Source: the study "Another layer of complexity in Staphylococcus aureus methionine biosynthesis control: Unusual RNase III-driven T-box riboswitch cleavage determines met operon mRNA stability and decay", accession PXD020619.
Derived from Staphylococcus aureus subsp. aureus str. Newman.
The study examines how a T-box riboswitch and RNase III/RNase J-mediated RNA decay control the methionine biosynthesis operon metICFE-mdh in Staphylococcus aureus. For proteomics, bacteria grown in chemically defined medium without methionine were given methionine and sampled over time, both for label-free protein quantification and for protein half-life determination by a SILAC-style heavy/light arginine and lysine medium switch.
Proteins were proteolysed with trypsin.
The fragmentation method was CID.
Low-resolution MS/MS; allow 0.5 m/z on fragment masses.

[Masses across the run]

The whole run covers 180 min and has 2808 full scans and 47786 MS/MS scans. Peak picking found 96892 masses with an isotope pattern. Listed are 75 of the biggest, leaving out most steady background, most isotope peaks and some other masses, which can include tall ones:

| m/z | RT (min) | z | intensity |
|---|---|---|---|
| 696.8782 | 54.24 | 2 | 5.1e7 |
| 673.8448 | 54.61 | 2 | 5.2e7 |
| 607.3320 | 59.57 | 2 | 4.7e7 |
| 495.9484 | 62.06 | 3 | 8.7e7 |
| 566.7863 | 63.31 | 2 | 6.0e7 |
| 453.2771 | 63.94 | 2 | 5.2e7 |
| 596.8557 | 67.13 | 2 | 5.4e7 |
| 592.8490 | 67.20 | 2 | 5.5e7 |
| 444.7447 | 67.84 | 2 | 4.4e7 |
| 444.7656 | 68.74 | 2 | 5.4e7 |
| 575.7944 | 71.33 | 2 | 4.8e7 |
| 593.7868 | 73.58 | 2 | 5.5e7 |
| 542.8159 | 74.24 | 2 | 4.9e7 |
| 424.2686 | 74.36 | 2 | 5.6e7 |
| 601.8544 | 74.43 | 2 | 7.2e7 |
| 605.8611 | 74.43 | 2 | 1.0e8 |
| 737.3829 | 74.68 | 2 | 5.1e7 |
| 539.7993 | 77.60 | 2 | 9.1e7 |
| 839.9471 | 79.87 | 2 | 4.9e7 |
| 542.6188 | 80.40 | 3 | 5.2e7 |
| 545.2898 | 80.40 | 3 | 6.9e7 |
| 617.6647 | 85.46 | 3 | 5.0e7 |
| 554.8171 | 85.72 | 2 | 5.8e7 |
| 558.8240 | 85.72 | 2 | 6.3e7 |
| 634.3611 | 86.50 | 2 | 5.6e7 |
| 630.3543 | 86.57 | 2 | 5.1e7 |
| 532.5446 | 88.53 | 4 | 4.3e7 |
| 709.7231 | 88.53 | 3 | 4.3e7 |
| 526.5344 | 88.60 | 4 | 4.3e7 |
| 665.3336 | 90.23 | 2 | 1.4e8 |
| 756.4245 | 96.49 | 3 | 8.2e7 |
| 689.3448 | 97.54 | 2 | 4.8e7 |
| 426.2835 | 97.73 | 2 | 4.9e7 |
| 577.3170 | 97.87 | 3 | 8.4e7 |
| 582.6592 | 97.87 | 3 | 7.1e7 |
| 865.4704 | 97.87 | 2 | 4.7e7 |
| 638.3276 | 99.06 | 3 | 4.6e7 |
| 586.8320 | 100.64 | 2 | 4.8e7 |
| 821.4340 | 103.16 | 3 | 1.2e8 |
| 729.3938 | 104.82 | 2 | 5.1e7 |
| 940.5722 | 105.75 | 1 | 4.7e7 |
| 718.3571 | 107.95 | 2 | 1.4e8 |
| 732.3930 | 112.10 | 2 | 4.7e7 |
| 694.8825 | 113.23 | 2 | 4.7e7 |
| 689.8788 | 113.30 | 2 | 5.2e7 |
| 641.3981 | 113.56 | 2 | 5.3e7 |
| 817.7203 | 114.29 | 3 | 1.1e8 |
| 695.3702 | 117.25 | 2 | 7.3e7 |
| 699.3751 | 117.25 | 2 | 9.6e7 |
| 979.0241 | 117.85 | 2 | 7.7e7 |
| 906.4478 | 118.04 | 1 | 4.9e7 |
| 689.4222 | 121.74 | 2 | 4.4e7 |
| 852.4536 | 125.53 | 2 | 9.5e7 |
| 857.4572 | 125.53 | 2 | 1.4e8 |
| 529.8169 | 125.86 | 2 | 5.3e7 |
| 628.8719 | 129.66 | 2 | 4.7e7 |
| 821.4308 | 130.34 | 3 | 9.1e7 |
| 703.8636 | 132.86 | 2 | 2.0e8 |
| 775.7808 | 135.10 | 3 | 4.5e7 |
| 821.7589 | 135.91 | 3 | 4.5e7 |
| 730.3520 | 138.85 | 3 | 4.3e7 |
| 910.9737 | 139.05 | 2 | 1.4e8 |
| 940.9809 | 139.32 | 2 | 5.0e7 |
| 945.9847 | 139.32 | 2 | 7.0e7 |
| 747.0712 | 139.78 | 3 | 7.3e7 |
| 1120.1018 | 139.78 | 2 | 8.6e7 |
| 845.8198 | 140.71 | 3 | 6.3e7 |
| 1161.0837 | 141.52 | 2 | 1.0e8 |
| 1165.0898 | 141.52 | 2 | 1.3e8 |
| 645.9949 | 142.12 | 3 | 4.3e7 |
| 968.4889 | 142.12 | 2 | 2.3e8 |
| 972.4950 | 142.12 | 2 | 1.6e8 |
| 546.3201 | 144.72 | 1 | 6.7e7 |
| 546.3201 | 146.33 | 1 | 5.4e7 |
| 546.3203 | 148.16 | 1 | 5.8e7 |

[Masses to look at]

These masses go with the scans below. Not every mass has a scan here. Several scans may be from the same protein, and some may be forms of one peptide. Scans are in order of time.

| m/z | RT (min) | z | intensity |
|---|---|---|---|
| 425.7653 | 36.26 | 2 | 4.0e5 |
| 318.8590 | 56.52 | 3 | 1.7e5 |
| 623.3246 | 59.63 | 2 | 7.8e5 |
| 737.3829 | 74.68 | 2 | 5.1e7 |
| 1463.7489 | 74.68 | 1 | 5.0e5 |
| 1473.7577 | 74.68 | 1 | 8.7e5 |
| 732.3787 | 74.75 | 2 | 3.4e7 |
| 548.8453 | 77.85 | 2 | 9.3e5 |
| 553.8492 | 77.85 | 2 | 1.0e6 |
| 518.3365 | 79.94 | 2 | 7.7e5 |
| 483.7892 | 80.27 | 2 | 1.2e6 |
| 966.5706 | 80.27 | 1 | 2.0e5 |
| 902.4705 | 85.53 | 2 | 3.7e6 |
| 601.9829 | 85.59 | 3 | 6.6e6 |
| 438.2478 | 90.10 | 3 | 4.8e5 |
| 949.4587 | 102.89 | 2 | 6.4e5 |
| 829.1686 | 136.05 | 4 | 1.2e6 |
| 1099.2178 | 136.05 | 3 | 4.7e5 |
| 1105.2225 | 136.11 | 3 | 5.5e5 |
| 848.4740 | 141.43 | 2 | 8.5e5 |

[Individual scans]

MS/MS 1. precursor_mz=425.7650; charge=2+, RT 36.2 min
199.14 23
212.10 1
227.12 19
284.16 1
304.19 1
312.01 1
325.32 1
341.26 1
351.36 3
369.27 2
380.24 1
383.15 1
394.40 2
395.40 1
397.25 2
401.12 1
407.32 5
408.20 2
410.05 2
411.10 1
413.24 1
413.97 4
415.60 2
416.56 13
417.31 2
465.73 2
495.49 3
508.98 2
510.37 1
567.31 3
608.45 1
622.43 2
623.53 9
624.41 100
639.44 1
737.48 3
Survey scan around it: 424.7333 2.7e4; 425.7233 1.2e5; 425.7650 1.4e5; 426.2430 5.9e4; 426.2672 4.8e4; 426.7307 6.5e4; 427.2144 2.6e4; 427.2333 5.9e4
Assignment: IVAVQQGK[Label:13C(6)15N(2)] [uncertain, 45%]
From: Pyridoxal 5'-phosphate synthase subunit PdxT (pdxT, A6QEH2), if the peptide is right
Annotated peaks: 416.56: p-H2O^2, 737.48: y7, 567.31: y5, 622.43: b6-NH3

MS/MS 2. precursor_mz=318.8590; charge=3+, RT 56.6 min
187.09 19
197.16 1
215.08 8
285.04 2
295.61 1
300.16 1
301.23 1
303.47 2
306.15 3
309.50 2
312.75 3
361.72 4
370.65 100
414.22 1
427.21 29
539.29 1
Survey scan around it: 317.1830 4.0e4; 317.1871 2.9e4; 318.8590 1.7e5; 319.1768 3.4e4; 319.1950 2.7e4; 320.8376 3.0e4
Assignment: unidentified

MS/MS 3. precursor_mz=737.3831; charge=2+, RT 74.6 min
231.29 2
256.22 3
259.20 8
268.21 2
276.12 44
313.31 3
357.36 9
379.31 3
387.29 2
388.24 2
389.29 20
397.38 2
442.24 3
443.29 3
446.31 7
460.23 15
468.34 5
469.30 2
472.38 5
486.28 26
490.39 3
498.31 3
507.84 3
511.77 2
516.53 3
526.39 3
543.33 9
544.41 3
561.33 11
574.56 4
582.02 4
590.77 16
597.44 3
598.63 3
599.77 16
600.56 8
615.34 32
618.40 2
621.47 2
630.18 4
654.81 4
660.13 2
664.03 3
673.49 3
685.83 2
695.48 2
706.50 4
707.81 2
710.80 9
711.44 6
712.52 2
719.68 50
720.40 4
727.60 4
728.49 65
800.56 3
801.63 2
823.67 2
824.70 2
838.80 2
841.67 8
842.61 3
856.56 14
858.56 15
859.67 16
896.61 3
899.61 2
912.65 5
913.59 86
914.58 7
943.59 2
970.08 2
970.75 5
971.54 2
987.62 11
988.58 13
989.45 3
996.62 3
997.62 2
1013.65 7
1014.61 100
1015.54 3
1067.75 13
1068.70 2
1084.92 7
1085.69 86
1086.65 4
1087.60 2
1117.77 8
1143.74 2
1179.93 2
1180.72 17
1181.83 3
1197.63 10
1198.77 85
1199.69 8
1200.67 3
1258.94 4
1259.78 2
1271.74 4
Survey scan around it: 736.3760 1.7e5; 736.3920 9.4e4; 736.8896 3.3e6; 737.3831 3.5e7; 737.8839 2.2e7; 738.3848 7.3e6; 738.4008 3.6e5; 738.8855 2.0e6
Assignment: FQLATGQLEETAR[Label:13C(6)15N(4)] [secure, 99%]
From: Large ribosomal subunit protein uL29 (rpmC, P66172)
Annotated peaks: 1014.61: y9, 1085.69: y10, 913.59: y8, 1198.77: y11, 276.12: b2, 615.34: y5, 486.28: y4, 389.29: b3, 1180.72: y11-H2O, 859.67: b8, 599.77: y11^2, 460.23: b4, 856.56: y7, 988.58: b9, 561.33: b5, 543.33: b5-H2O or y10^2, 357.36: y3, 1199.69: y11 isotope, 1117.77: b10, 259.20: b2-NH3, 914.58: y8 isotope, 711.44: y6-NH3, 468.34: y4-H2O, 1086.65: y10 isotope, 1271.74: b12-H2O, 996.62: y9-H2O, 597.44: y5-H2O, 1181.83: y11-H2O isotope, 896.61: y8-NH3, 507.84: y9^2, 1015.54: y9 isotope, 989.45: b9 isotope, 256.22: y2, 618.40: b6, 712.52: y6-NH3 isotope

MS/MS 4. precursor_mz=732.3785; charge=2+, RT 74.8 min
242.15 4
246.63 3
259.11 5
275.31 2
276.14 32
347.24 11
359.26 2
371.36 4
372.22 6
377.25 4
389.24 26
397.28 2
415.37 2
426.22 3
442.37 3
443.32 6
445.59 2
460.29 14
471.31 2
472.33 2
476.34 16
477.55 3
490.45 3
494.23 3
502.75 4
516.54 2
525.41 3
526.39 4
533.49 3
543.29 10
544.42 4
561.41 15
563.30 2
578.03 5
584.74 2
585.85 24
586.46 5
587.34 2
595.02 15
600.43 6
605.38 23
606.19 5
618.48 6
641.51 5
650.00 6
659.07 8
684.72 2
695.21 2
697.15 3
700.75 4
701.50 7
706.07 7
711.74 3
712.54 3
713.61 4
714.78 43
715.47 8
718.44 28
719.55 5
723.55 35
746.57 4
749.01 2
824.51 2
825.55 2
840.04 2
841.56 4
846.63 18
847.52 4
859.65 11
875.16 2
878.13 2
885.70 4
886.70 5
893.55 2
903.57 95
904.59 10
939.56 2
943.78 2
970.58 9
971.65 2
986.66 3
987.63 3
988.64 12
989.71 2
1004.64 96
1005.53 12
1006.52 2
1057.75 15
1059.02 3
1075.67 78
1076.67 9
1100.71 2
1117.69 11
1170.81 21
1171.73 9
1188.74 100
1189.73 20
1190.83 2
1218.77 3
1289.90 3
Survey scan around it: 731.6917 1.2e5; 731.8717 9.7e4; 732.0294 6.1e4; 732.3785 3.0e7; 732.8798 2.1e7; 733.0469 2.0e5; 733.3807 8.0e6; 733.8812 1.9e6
Against scan 3, this peptide measures about 10.01 Da lighter. The peaks in common include that scan's b2, b3, b4, b5, b6, b8, b9 and b10. Moved by the same mass: that scan's y3 to 347.24, y4 to 476.34, y5 to 605.38, y7 to 846.63, y8 to 903.57.
Assignment: FQLATGQLEETAR [secure, 99%]
From: Large ribosomal subunit protein uL29 (rpmC, P66172)
Annotated peaks: 1188.74: y11, 1004.64: y9, 903.57: y8, 1075.67: y10, 723.55: p-H2O^2, 276.14: b2, 718.44: y6, 389.24: b3, 605.38: y5, 1170.81: y11-H2O, 1189.73: y11 isotope, 846.63: y7, 476.34: y4, 561.41: b5, 595.02: y11^2, 460.29: b4, 988.64: b9, 1005.53: y9 isotope, 859.65: b8, 347.24: y3, 1117.69: b10, 543.29: b5-H2O, 904.59: y8 isotope, 970.58: b9-H2O, 1076.67: y10 isotope, 659.07: y12^2, 701.50: y6-NH3, 600.43: b6-H2O, 443.32: b4-NH3, 372.22: b3-NH3, 618.48: b6, 719.55: y6 isotope, 259.11: b2-NH3, 606.19: y5 isotope, 847.52: y7 isotope, 371.36: b3-H2O, 746.57: b7, 841.56: b8-H2O, 533.49: a5, 1218.77: b11, 986.66: y9-H2O, 442.37: b4-H2O, 1100.71: b10-NH3, 989.71: b9 isotope

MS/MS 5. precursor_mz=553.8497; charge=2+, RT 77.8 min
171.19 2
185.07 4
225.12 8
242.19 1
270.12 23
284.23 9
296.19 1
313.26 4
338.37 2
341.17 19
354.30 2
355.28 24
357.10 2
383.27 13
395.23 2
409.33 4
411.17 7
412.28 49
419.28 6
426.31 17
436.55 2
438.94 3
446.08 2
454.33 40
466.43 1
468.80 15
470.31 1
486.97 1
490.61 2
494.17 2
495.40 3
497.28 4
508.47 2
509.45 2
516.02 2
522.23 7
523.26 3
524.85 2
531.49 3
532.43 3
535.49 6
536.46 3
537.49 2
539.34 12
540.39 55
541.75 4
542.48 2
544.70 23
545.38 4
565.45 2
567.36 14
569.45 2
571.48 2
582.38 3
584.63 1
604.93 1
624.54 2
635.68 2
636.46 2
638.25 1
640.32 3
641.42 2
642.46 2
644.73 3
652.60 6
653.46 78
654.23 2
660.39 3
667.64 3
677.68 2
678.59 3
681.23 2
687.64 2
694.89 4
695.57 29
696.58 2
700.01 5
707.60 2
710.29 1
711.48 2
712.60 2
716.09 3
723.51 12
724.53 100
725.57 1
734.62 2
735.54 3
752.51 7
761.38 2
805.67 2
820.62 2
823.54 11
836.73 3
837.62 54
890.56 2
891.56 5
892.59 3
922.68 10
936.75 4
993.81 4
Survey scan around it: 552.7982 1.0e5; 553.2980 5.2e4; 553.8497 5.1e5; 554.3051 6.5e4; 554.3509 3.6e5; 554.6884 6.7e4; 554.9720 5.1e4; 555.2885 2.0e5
Assignment: IGVLALQGAVR[Label:13C(6)15N(4)] [secure, 99%]
From: Pyridoxal 5'-phosphate synthase subunit PdxT (pdxT, A6QEH2)
Annotated peaks: 724.53: y7, 653.46: y6, 540.39: y5, 837.62: y8, 412.28: y4, 454.33: b5, 695.57: b7, 355.28: y3, 544.70: p-H2O^2, 270.12: b3, 426.31: a5, 468.80: y9^2, 567.36: b6, 383.27: b4, 539.34: a6, 823.54: b9, 922.68: b10, 284.23: y2, 752.51: b8, 419.28: y8^2, 185.07: y1, 735.54: b8-NH3, 696.58: b7 isotope, 636.46: y6-NH3, 395.23: y4-NH3, 725.57: y7 isotope

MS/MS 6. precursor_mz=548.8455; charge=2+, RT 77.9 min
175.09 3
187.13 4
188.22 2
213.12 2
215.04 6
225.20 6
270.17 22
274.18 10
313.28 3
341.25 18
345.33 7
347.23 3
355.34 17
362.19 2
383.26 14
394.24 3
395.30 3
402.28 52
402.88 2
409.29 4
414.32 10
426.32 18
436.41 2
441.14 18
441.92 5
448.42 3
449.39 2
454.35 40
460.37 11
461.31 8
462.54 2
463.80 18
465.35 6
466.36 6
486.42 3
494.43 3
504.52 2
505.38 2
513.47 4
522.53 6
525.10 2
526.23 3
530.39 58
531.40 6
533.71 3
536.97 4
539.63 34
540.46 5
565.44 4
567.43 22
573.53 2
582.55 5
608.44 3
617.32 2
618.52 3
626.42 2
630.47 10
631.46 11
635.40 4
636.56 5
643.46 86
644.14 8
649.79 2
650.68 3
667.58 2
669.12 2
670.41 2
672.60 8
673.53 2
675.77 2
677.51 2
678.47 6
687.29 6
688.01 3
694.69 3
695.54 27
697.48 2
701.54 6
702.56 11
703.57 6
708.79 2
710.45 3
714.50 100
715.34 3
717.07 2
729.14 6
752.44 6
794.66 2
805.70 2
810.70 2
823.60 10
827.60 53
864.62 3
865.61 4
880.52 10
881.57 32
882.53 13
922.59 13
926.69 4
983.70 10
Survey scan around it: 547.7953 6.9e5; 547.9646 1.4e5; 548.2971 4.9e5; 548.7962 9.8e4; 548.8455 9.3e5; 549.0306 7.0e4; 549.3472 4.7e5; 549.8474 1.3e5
Relative to scan 5, this peptide measures about 10.01 Da lighter. The peaks in common include that scan's b3, b4, b5, b6, b7, b8, b9 and b10. Moved by the same mass: that scan's y1 to 175.09, y2 to 274.18, y3 to 345.33, y4 to 402.28, y5 to 530.39.
Assignment: IGVLALQGAVR [secure, 99%]
From: Pyridoxal 5'-phosphate synthase subunit PdxT (pdxT, A6QEH2)
Annotated peaks: 714.50: y7, 643.46: y6, 530.39: y5, 827.60: y8, 402.28: y4, 454.35: b5, 539.63: p-H2O^2, 695.54: b7, 270.17: b3, 567.43: b6, 426.32: a5, 463.80: y9^2, 355.34: a4, 383.26: b4, 922.59: b10, 823.60: b9, 274.18: y2, 414.32: y8^2, 983.70: y10, 345.33: y3, 678.47: b7-NH3, 752.44: b8, 531.40: y5 isotope, 926.69: y9, 175.09: y1, 715.34: y7 isotope, 677.51: b7-H2O, 697.48: y7-NH3, 436.41: b5-H2O, 626.42: y6-NH3

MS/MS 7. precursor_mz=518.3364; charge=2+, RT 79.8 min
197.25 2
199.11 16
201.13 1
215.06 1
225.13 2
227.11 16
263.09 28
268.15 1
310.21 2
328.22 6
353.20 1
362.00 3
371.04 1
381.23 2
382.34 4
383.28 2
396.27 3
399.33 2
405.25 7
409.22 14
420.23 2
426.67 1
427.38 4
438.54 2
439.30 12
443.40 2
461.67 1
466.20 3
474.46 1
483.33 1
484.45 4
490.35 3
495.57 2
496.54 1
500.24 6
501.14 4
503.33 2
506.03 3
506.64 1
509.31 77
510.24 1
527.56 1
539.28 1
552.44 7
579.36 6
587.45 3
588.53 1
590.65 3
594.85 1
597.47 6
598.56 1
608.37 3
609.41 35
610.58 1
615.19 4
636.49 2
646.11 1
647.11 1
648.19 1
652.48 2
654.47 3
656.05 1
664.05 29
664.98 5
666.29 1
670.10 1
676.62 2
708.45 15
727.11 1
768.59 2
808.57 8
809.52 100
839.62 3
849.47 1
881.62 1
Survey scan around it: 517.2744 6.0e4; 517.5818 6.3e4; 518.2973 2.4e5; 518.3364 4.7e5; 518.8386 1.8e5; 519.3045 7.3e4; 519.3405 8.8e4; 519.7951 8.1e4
Assignment: LITVGLGNLK[Label:13C(6)15N(2)] [secure, 99%]
From: Probable cytosol aminopeptidase (ampA, A0A0H3K700)
Annotated peaks: 809.52: y8, 509.31: p-H2O^2, 609.41: y6, 227.11: b2, 199.11: a2, 708.45: y7, 409.22: b4-H2O, 439.30: y4, 552.44: y5, 405.25: y8^2, 328.22: b3, 597.47: b6, 579.36: b6-H2O, 484.45: b5, 382.34: y3, 427.38: b4, 654.47: b7, 310.21: b3-H2O, 636.49: b7-H2O, 768.59: b8, 598.56: b6 isotope, 610.58: y6 isotope

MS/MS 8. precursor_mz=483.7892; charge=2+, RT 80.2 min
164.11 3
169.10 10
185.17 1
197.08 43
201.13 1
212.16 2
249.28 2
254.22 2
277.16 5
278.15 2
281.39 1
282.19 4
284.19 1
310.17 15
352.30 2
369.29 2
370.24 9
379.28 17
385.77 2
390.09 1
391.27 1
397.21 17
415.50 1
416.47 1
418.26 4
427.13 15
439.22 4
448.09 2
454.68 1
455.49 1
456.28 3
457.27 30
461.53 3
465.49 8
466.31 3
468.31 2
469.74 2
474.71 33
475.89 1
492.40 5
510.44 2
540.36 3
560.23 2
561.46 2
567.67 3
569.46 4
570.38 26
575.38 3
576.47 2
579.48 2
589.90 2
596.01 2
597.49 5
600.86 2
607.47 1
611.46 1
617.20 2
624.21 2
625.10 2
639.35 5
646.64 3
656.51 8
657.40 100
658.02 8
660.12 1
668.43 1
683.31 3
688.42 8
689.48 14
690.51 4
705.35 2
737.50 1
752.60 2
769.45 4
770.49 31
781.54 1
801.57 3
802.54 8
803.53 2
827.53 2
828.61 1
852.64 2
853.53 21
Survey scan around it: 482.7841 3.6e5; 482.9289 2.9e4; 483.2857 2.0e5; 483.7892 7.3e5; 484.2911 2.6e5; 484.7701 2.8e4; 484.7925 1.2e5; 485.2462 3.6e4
Assignment: ISANAIIEK[Label:13C(6)15N(2)] [secure, 98%]
From: Uncharacterized protein (A0A6C0NCQ2)
Annotated peaks: 474.71: p-H2O^2, 457.27: b5, 570.38: b6, 853.53: y8, 379.28: y3-H2O, 397.21: y3, 427.13: y8^2, 492.40: y4-H2O, 439.22: b5-H2O, 683.31: b7, 510.44: y4, 369.29: b4-NH3

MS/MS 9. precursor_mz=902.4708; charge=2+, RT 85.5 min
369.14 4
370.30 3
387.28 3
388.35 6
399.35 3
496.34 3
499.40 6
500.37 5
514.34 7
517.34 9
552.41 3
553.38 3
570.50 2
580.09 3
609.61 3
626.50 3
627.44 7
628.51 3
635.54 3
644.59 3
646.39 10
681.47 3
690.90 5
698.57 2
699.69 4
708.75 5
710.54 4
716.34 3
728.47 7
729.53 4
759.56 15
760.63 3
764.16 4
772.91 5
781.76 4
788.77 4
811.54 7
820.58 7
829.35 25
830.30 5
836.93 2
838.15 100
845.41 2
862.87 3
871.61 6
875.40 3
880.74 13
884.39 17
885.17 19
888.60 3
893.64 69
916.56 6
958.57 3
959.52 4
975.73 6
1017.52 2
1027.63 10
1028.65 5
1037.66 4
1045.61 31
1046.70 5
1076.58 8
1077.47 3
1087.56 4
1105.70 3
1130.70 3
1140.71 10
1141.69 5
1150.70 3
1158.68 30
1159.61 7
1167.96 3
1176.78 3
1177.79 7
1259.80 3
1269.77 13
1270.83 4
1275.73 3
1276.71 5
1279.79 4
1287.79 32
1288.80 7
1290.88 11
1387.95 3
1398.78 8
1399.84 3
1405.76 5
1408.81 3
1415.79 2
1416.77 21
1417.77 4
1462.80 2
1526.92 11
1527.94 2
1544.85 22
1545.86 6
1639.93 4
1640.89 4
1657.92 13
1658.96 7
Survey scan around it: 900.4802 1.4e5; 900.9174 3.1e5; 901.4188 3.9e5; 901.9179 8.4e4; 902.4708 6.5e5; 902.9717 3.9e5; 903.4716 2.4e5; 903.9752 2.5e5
Assignment: EIRDLTTSEIEEQIK [secure, 99%]
From: Large ribosomal subunit protein uL29 (rpmC, P66172)
Annotated peaks: 838.15: y14^2, 893.64: p-H2O^2, 1287.79: b11, 1045.61: b9, 1158.68: b10, 1544.85: b13, 1416.77: b12, 759.56: y6, 1657.92: b14, 1269.77: b11-H2O, 1526.92: b13-H2O, 1290.88: y11, 1027.63: b9-H2O, 646.39: y5, 1140.71: b10-H2O, 517.34: y4, 1076.58: y9, 1398.78: b12-H2O, 514.34: b4, 1658.96: b14 isotope, 728.47: b6, 811.54: b7-H2O, 1288.80: b11 isotope, 627.44: b5, 871.61: y7-NH3, 499.40: y4-H2O, 388.35: y3, 1545.86: b13 isotope, 916.56: b8, 1046.70: b9 isotope, 1405.76: y12, 1639.93: b14-H2O, 1417.77: b12 isotope, 729.53: b6 isotope, 710.54: b6-H2O, 1130.70: a10, 958.57: y8-NH3, 496.34: b4-H2O, 1077.47: y9 isotope, 399.35: b3, 760.63: y6 isotope

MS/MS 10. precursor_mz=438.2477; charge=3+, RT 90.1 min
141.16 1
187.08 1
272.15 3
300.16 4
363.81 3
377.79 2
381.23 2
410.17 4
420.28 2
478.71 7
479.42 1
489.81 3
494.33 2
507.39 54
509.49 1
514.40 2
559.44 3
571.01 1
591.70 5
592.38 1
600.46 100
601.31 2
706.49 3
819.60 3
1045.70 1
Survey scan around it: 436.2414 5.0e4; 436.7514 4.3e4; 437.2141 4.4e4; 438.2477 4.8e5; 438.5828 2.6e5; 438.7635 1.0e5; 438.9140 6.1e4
Assignment: IWGHLFQYIK[Label:13C(6)15N(2)] [secure, 99%]
From: Probable cytosol aminopeptidase (ampA, A0A0H3K700)
Annotated peaks: 600.46: y9^2, 507.39: y8^2, 478.71: y7^2, 410.17: y6^2, 300.16: b2, 706.49: y5, 272.15: a2, 819.60: y6, 559.44: y4, 494.33: b4, 1045.70: b8

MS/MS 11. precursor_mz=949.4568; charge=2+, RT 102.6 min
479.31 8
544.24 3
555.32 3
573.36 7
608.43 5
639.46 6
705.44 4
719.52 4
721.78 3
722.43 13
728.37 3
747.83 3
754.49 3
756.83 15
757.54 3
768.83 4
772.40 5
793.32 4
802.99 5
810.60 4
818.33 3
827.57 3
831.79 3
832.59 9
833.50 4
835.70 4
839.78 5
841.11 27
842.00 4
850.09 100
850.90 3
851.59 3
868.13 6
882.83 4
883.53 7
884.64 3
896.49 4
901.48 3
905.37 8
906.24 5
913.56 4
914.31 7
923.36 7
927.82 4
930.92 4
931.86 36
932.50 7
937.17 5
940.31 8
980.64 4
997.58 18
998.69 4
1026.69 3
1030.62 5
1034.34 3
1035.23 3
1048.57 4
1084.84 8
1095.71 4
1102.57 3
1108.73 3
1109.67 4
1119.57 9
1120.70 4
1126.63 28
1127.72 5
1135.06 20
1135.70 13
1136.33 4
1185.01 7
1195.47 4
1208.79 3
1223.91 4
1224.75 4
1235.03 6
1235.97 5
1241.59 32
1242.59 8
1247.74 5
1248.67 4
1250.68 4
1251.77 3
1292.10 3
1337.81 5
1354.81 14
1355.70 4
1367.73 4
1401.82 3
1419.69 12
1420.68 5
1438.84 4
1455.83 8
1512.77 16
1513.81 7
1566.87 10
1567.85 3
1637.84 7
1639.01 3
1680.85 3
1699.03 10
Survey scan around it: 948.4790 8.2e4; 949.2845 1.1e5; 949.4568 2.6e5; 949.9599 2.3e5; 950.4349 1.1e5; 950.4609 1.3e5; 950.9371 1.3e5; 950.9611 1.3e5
Assignment: AQWGTLDEFKNEFANK [secure, 99%]
From: Superoxide dismutase [Mn/Fe] 2 (sodM, P66830)
Annotated peaks: 850.09: y14^2, 1241.59: y10, 1126.63: y9, 841.11: y14-H2O^2, 997.58: y8, 1512.77: y13, 756.83: y13^2, 1354.81: y11, 722.43: y6, 1419.69: b12, 1699.03: y14, 1566.87: b13, 832.59: y7-H2O, 940.31: p-H2O^2, 479.31: y4, 1242.59: y10 isotope, 1455.83: y12, 1513.81: y13 isotope, 1637.84: b14, 883.53: b8-H2O, 639.46: b6-H2O, 1127.72: y9 isotope, 1420.68: b12 isotope, 608.43: y5, 772.40: b7, 1030.62: b9-H2O, 1109.67: y9-NH3, 1048.57: b9, 998.69: y8 isotope, 1355.70: y11 isotope, 705.44: y6-NH3, 980.64: y8-NH3, 1438.84: y12-NH3, 884.64: b8-H2O isotope, 1567.85: b13 isotope, 901.48: b8, 544.24: b5, 754.49: b7-H2O, 1680.85: y14-H2O, 1639.01: b14 isotope

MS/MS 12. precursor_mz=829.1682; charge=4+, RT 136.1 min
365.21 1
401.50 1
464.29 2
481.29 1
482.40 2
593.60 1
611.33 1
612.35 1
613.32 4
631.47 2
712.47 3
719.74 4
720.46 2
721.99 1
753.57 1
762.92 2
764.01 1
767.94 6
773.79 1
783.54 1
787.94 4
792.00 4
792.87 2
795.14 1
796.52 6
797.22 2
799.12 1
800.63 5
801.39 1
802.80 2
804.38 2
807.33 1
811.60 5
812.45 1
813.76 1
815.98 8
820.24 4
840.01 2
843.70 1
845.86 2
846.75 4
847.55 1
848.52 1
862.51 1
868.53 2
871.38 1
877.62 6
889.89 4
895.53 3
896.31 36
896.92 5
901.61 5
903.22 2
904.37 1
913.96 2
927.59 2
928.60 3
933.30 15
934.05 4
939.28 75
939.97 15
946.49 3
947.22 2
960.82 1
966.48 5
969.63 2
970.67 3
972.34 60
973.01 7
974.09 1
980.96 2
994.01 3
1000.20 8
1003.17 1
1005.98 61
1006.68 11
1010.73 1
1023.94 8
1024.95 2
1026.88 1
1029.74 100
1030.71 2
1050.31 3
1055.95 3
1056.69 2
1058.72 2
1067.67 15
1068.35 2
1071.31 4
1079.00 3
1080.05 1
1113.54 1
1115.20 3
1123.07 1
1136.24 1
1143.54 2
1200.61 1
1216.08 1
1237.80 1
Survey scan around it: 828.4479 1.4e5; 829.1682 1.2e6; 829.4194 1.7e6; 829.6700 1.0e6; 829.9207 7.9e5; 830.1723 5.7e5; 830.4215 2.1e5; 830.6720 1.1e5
Assignment: LNATVEGTELEHQSLADMIANLDK[Label:13C(6)15N(2)]VPEAMR[Label:13C(6)15N(4)] [secure, 99%]
From: Superoxide dismutase [Mn/Fe] 2 (sodM, P66830)
Annotated peaks: 1029.74: y28^3, 939.28: y25^3, 1005.98: y27^3, 972.34: y26^3, 896.31: y24^3, 1067.67: y29^3, 933.30: y25-H2O^3, 613.32: y5, 712.47: y6, 1079.00: y19^2, 903.22: y16^2, 1143.54: y20^2

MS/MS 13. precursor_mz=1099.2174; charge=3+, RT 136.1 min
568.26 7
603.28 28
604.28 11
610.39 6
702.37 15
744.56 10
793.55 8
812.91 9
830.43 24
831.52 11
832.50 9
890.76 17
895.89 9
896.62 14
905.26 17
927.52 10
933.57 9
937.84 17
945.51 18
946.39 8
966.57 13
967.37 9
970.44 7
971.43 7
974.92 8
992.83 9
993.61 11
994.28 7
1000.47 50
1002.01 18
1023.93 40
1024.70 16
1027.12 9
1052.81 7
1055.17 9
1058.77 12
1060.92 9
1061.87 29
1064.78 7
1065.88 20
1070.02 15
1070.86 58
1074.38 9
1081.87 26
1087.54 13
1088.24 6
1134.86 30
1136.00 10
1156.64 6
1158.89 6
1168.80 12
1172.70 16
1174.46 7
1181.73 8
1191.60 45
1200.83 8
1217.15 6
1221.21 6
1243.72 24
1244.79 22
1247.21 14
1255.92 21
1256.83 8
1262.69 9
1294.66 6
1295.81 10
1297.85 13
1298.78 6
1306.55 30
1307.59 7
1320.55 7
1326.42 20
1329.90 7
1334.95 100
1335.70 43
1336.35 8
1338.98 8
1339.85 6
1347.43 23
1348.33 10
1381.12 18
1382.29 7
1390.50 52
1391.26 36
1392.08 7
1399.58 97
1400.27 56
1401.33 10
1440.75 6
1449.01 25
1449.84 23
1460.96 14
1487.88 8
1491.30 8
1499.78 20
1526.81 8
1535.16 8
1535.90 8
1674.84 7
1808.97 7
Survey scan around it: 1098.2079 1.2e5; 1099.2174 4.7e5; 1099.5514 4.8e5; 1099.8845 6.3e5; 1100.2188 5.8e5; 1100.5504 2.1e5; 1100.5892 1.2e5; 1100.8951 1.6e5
Relative to scan 12, this peptide measures about 18.01 Da lighter. Moved by the same mass, divided by the ion's charge: scan 12's y19^2 to 1070.02, y20^2 to 1134.86, y28^3 to 1023.93.
Assignment: LNATVEGTELEHQSLADMIANLDKVPEAMR [secure, 99%]
From: Superoxide dismutase [Mn/Fe] 2 (sodM, P66830)
Annotated peaks: 1334.95: y24^2, 1399.58: y25^2, 1191.60: y21^2, 1023.93: y28^3, 1306.55: y23^2, 1134.86: y20^2, 603.28: y5, 1449.01: y26^2, 1243.72: y11, 830.43: y7, 1347.43: b25^2, 1244.79: y11 isotope, 1255.92: y22^2, 945.51: y8, 905.26: b17^2, 937.84: y17^2, 1172.70: y10, 1070.02: y19^2, 702.37: y6, 1297.85: b24^2, 1058.77: y9, 831.52: y7 isotope, 604.28: y5 isotope, 744.56: y13^2, 1027.12: b19^2, 1487.88: y13, 1535.16: y28^2, 946.39: y8 isotope, 1808.97: b17, 970.44: b18^2, 1294.66: b12, 610.39: b6-H2O

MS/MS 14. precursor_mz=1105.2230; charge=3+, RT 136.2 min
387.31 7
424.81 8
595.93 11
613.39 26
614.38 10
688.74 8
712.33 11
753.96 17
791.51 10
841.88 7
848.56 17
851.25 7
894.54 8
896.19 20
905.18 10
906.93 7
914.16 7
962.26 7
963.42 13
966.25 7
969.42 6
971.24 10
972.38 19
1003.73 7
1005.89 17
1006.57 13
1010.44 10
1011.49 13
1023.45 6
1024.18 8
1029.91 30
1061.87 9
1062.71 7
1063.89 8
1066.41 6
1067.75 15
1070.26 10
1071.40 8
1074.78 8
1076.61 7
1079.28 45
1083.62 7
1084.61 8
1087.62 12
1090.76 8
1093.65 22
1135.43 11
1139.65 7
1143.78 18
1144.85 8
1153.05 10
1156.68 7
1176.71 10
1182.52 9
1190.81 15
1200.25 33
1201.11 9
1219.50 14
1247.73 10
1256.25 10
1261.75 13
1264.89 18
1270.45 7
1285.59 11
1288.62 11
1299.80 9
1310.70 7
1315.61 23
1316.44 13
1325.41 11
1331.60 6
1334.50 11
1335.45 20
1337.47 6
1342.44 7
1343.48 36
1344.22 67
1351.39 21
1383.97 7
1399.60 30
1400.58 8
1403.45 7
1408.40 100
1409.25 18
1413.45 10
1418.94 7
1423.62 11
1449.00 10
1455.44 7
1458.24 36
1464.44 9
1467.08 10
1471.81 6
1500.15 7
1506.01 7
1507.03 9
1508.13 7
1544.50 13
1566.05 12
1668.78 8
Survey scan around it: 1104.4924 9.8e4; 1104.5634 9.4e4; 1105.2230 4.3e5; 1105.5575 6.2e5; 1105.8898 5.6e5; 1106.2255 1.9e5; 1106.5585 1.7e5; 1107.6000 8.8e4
The same neutral mass as scan 12, at another charge and at about the same time. Recurring here: scan 12's y5, y6, y19^2, y20^2, y26^3, y28^3 and y29^3.
Assignment: LNATVEGTELEHQSLADMIANLDK[Label:13C(6)15N(2)]VPEAMR[Label:13C(6)15N(4)] [secure, 99%]
From: Superoxide dismutase [Mn/Fe] 2 (sodM, P66830)
Annotated peaks: 1408.40: y25^2, 1079.28: y19^2, 1343.48: y24^2, 1200.25: y21^2, 1029.91: y28^3, 613.39: y5, 1315.61: y23^2, 1351.39: b25^2, 896.19: b17-H2O^2 or y24^3, 972.38: y26^3, 1264.89: y22^2, 1143.78: y20^2, 848.56: y7, 1067.75: y29^3, 1190.81: y10, 1261.75: y11, 963.42: y8, 1011.49: b10-NH3, 712.33: y6, 595.93: y10^2, 614.38: y5 isotope, 1010.44: y18^2 or b10-H2O, 905.18: b17^2, 1464.44: b27^2, 424.81: y7^2, 1455.44: b27-H2O^2, 1139.65: b11-H2O, 1506.01: y13, 387.31: y3, 1342.44: b25-H2O^2, 1076.61: y9

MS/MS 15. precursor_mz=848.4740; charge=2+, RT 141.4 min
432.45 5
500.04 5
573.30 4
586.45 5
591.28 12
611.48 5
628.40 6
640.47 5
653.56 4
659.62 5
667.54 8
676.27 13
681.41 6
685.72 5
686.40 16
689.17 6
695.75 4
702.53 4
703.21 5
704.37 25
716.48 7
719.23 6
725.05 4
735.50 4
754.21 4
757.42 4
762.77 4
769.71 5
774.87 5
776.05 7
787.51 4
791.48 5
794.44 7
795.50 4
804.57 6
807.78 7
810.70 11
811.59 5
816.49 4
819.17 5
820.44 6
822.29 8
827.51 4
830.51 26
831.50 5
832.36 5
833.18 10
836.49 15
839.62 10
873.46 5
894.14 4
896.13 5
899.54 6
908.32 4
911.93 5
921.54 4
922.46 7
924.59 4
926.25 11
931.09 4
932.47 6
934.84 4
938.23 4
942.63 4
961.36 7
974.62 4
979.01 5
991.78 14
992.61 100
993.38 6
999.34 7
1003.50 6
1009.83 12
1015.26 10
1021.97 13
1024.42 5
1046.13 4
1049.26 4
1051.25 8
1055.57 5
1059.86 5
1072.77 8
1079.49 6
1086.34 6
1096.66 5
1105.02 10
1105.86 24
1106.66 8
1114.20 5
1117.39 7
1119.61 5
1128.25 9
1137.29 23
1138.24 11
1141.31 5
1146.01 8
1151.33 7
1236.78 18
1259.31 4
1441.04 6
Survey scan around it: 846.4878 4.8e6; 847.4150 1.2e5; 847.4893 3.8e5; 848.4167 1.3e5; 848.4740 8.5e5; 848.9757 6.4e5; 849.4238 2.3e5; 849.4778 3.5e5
Assignment: GPTGFMIPTIVQWLK[Label:13C(6)15N(2)] [secure, 99%]
From: Probable cytosol aminopeptidase (ampA, A0A0H3K700)
Annotated peaks: 992.61: y8, 704.37: b7, 1105.86: y9, 1236.78: y10, 686.40: b7-H2O, 591.28: b6, 839.62: p-H2O^2, 794.44: y6, 681.41: y5, 1096.66: b11-H2O, 573.30: b6-H2O, 974.62: y8-H2O, 795.50: y6 isotope

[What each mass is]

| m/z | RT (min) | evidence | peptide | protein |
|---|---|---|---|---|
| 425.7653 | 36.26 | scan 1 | IVAVQQGK[Label:13C(6)15N(2)] (only a guess) | pdxT, if the peptide is right |
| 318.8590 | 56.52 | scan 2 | no label | - |
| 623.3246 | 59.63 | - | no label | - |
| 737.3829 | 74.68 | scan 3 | FQLATGQLEETAR[Label:13C(6)15N(4)] | rpmC |
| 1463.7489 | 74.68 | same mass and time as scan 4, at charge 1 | FQLATGQLEETAR | rpmC |
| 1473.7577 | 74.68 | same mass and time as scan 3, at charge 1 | FQLATGQLEETAR[Label:13C(6)15N(4)] | rpmC |
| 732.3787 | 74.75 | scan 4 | FQLATGQLEETAR | rpmC |
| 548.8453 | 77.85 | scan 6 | IGVLALQGAVR | pdxT |
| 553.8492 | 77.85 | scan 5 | IGVLALQGAVR[Label:13C(6)15N(4)] | pdxT |
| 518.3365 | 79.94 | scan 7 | LITVGLGNLK[Label:13C(6)15N(2)] | ampA |
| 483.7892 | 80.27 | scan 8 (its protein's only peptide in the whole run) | ISANAIIEK[Label:13C(6)15N(2)] | Uncharacterized protein (A0A6C0NCQ2) (rests on one peptide) |
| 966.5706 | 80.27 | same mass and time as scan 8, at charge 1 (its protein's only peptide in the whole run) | ISANAIIEK[Label:13C(6)15N(2)] | Uncharacterized protein (A0A6C0NCQ2) (rests on one peptide) |
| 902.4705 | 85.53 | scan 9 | EIRDLTTSEIEEQIK | rpmC |
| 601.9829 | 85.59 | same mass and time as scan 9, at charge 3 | EIRDLTTSEIEEQIK | rpmC |
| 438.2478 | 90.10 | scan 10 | IWGHLFQYIK[Label:13C(6)15N(2)] | ampA |
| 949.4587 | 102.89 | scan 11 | AQWGTLDEFKNEFANK | sodM |
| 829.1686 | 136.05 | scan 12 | LNATVEGTELEHQSLADMIANLDK[Label:13C(6)15N(2)]VPEAMR[Label:13C(6)15N(4)] | sodM |
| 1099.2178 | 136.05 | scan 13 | LNATVEGTELEHQSLADMIANLDKVPEAMR | sodM |
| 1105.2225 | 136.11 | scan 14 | LNATVEGTELEHQSLADMIANLDK[Label:13C(6)15N(2)]VPEAMR[Label:13C(6)15N(4)] | sodM |
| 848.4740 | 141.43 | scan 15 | GPTGFMIPTIVQWLK[Label:13C(6)15N(2)] | ampA |

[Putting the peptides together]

- Scans 3, 4 and 9: 2 peptides of Large ribosomal subunit protein uL29 (rpmC, P66172). These scans cover residues 5-19 and 30-42 of its 69 residues.
- Scans 7, 10 and 15: 3 peptides of Probable cytosol aminopeptidase (ampA, A0A0H3K700). These scans cover residues 71-80, 90-99 and 475-489 of its 491 residues.
- Scans 11, 12, 13 and 14: 2 peptides of Superoxide dismutase [Mn/Fe] 2 (sodM, P66830). These scans cover residues 39-68 and 104-119 of its 199 residues.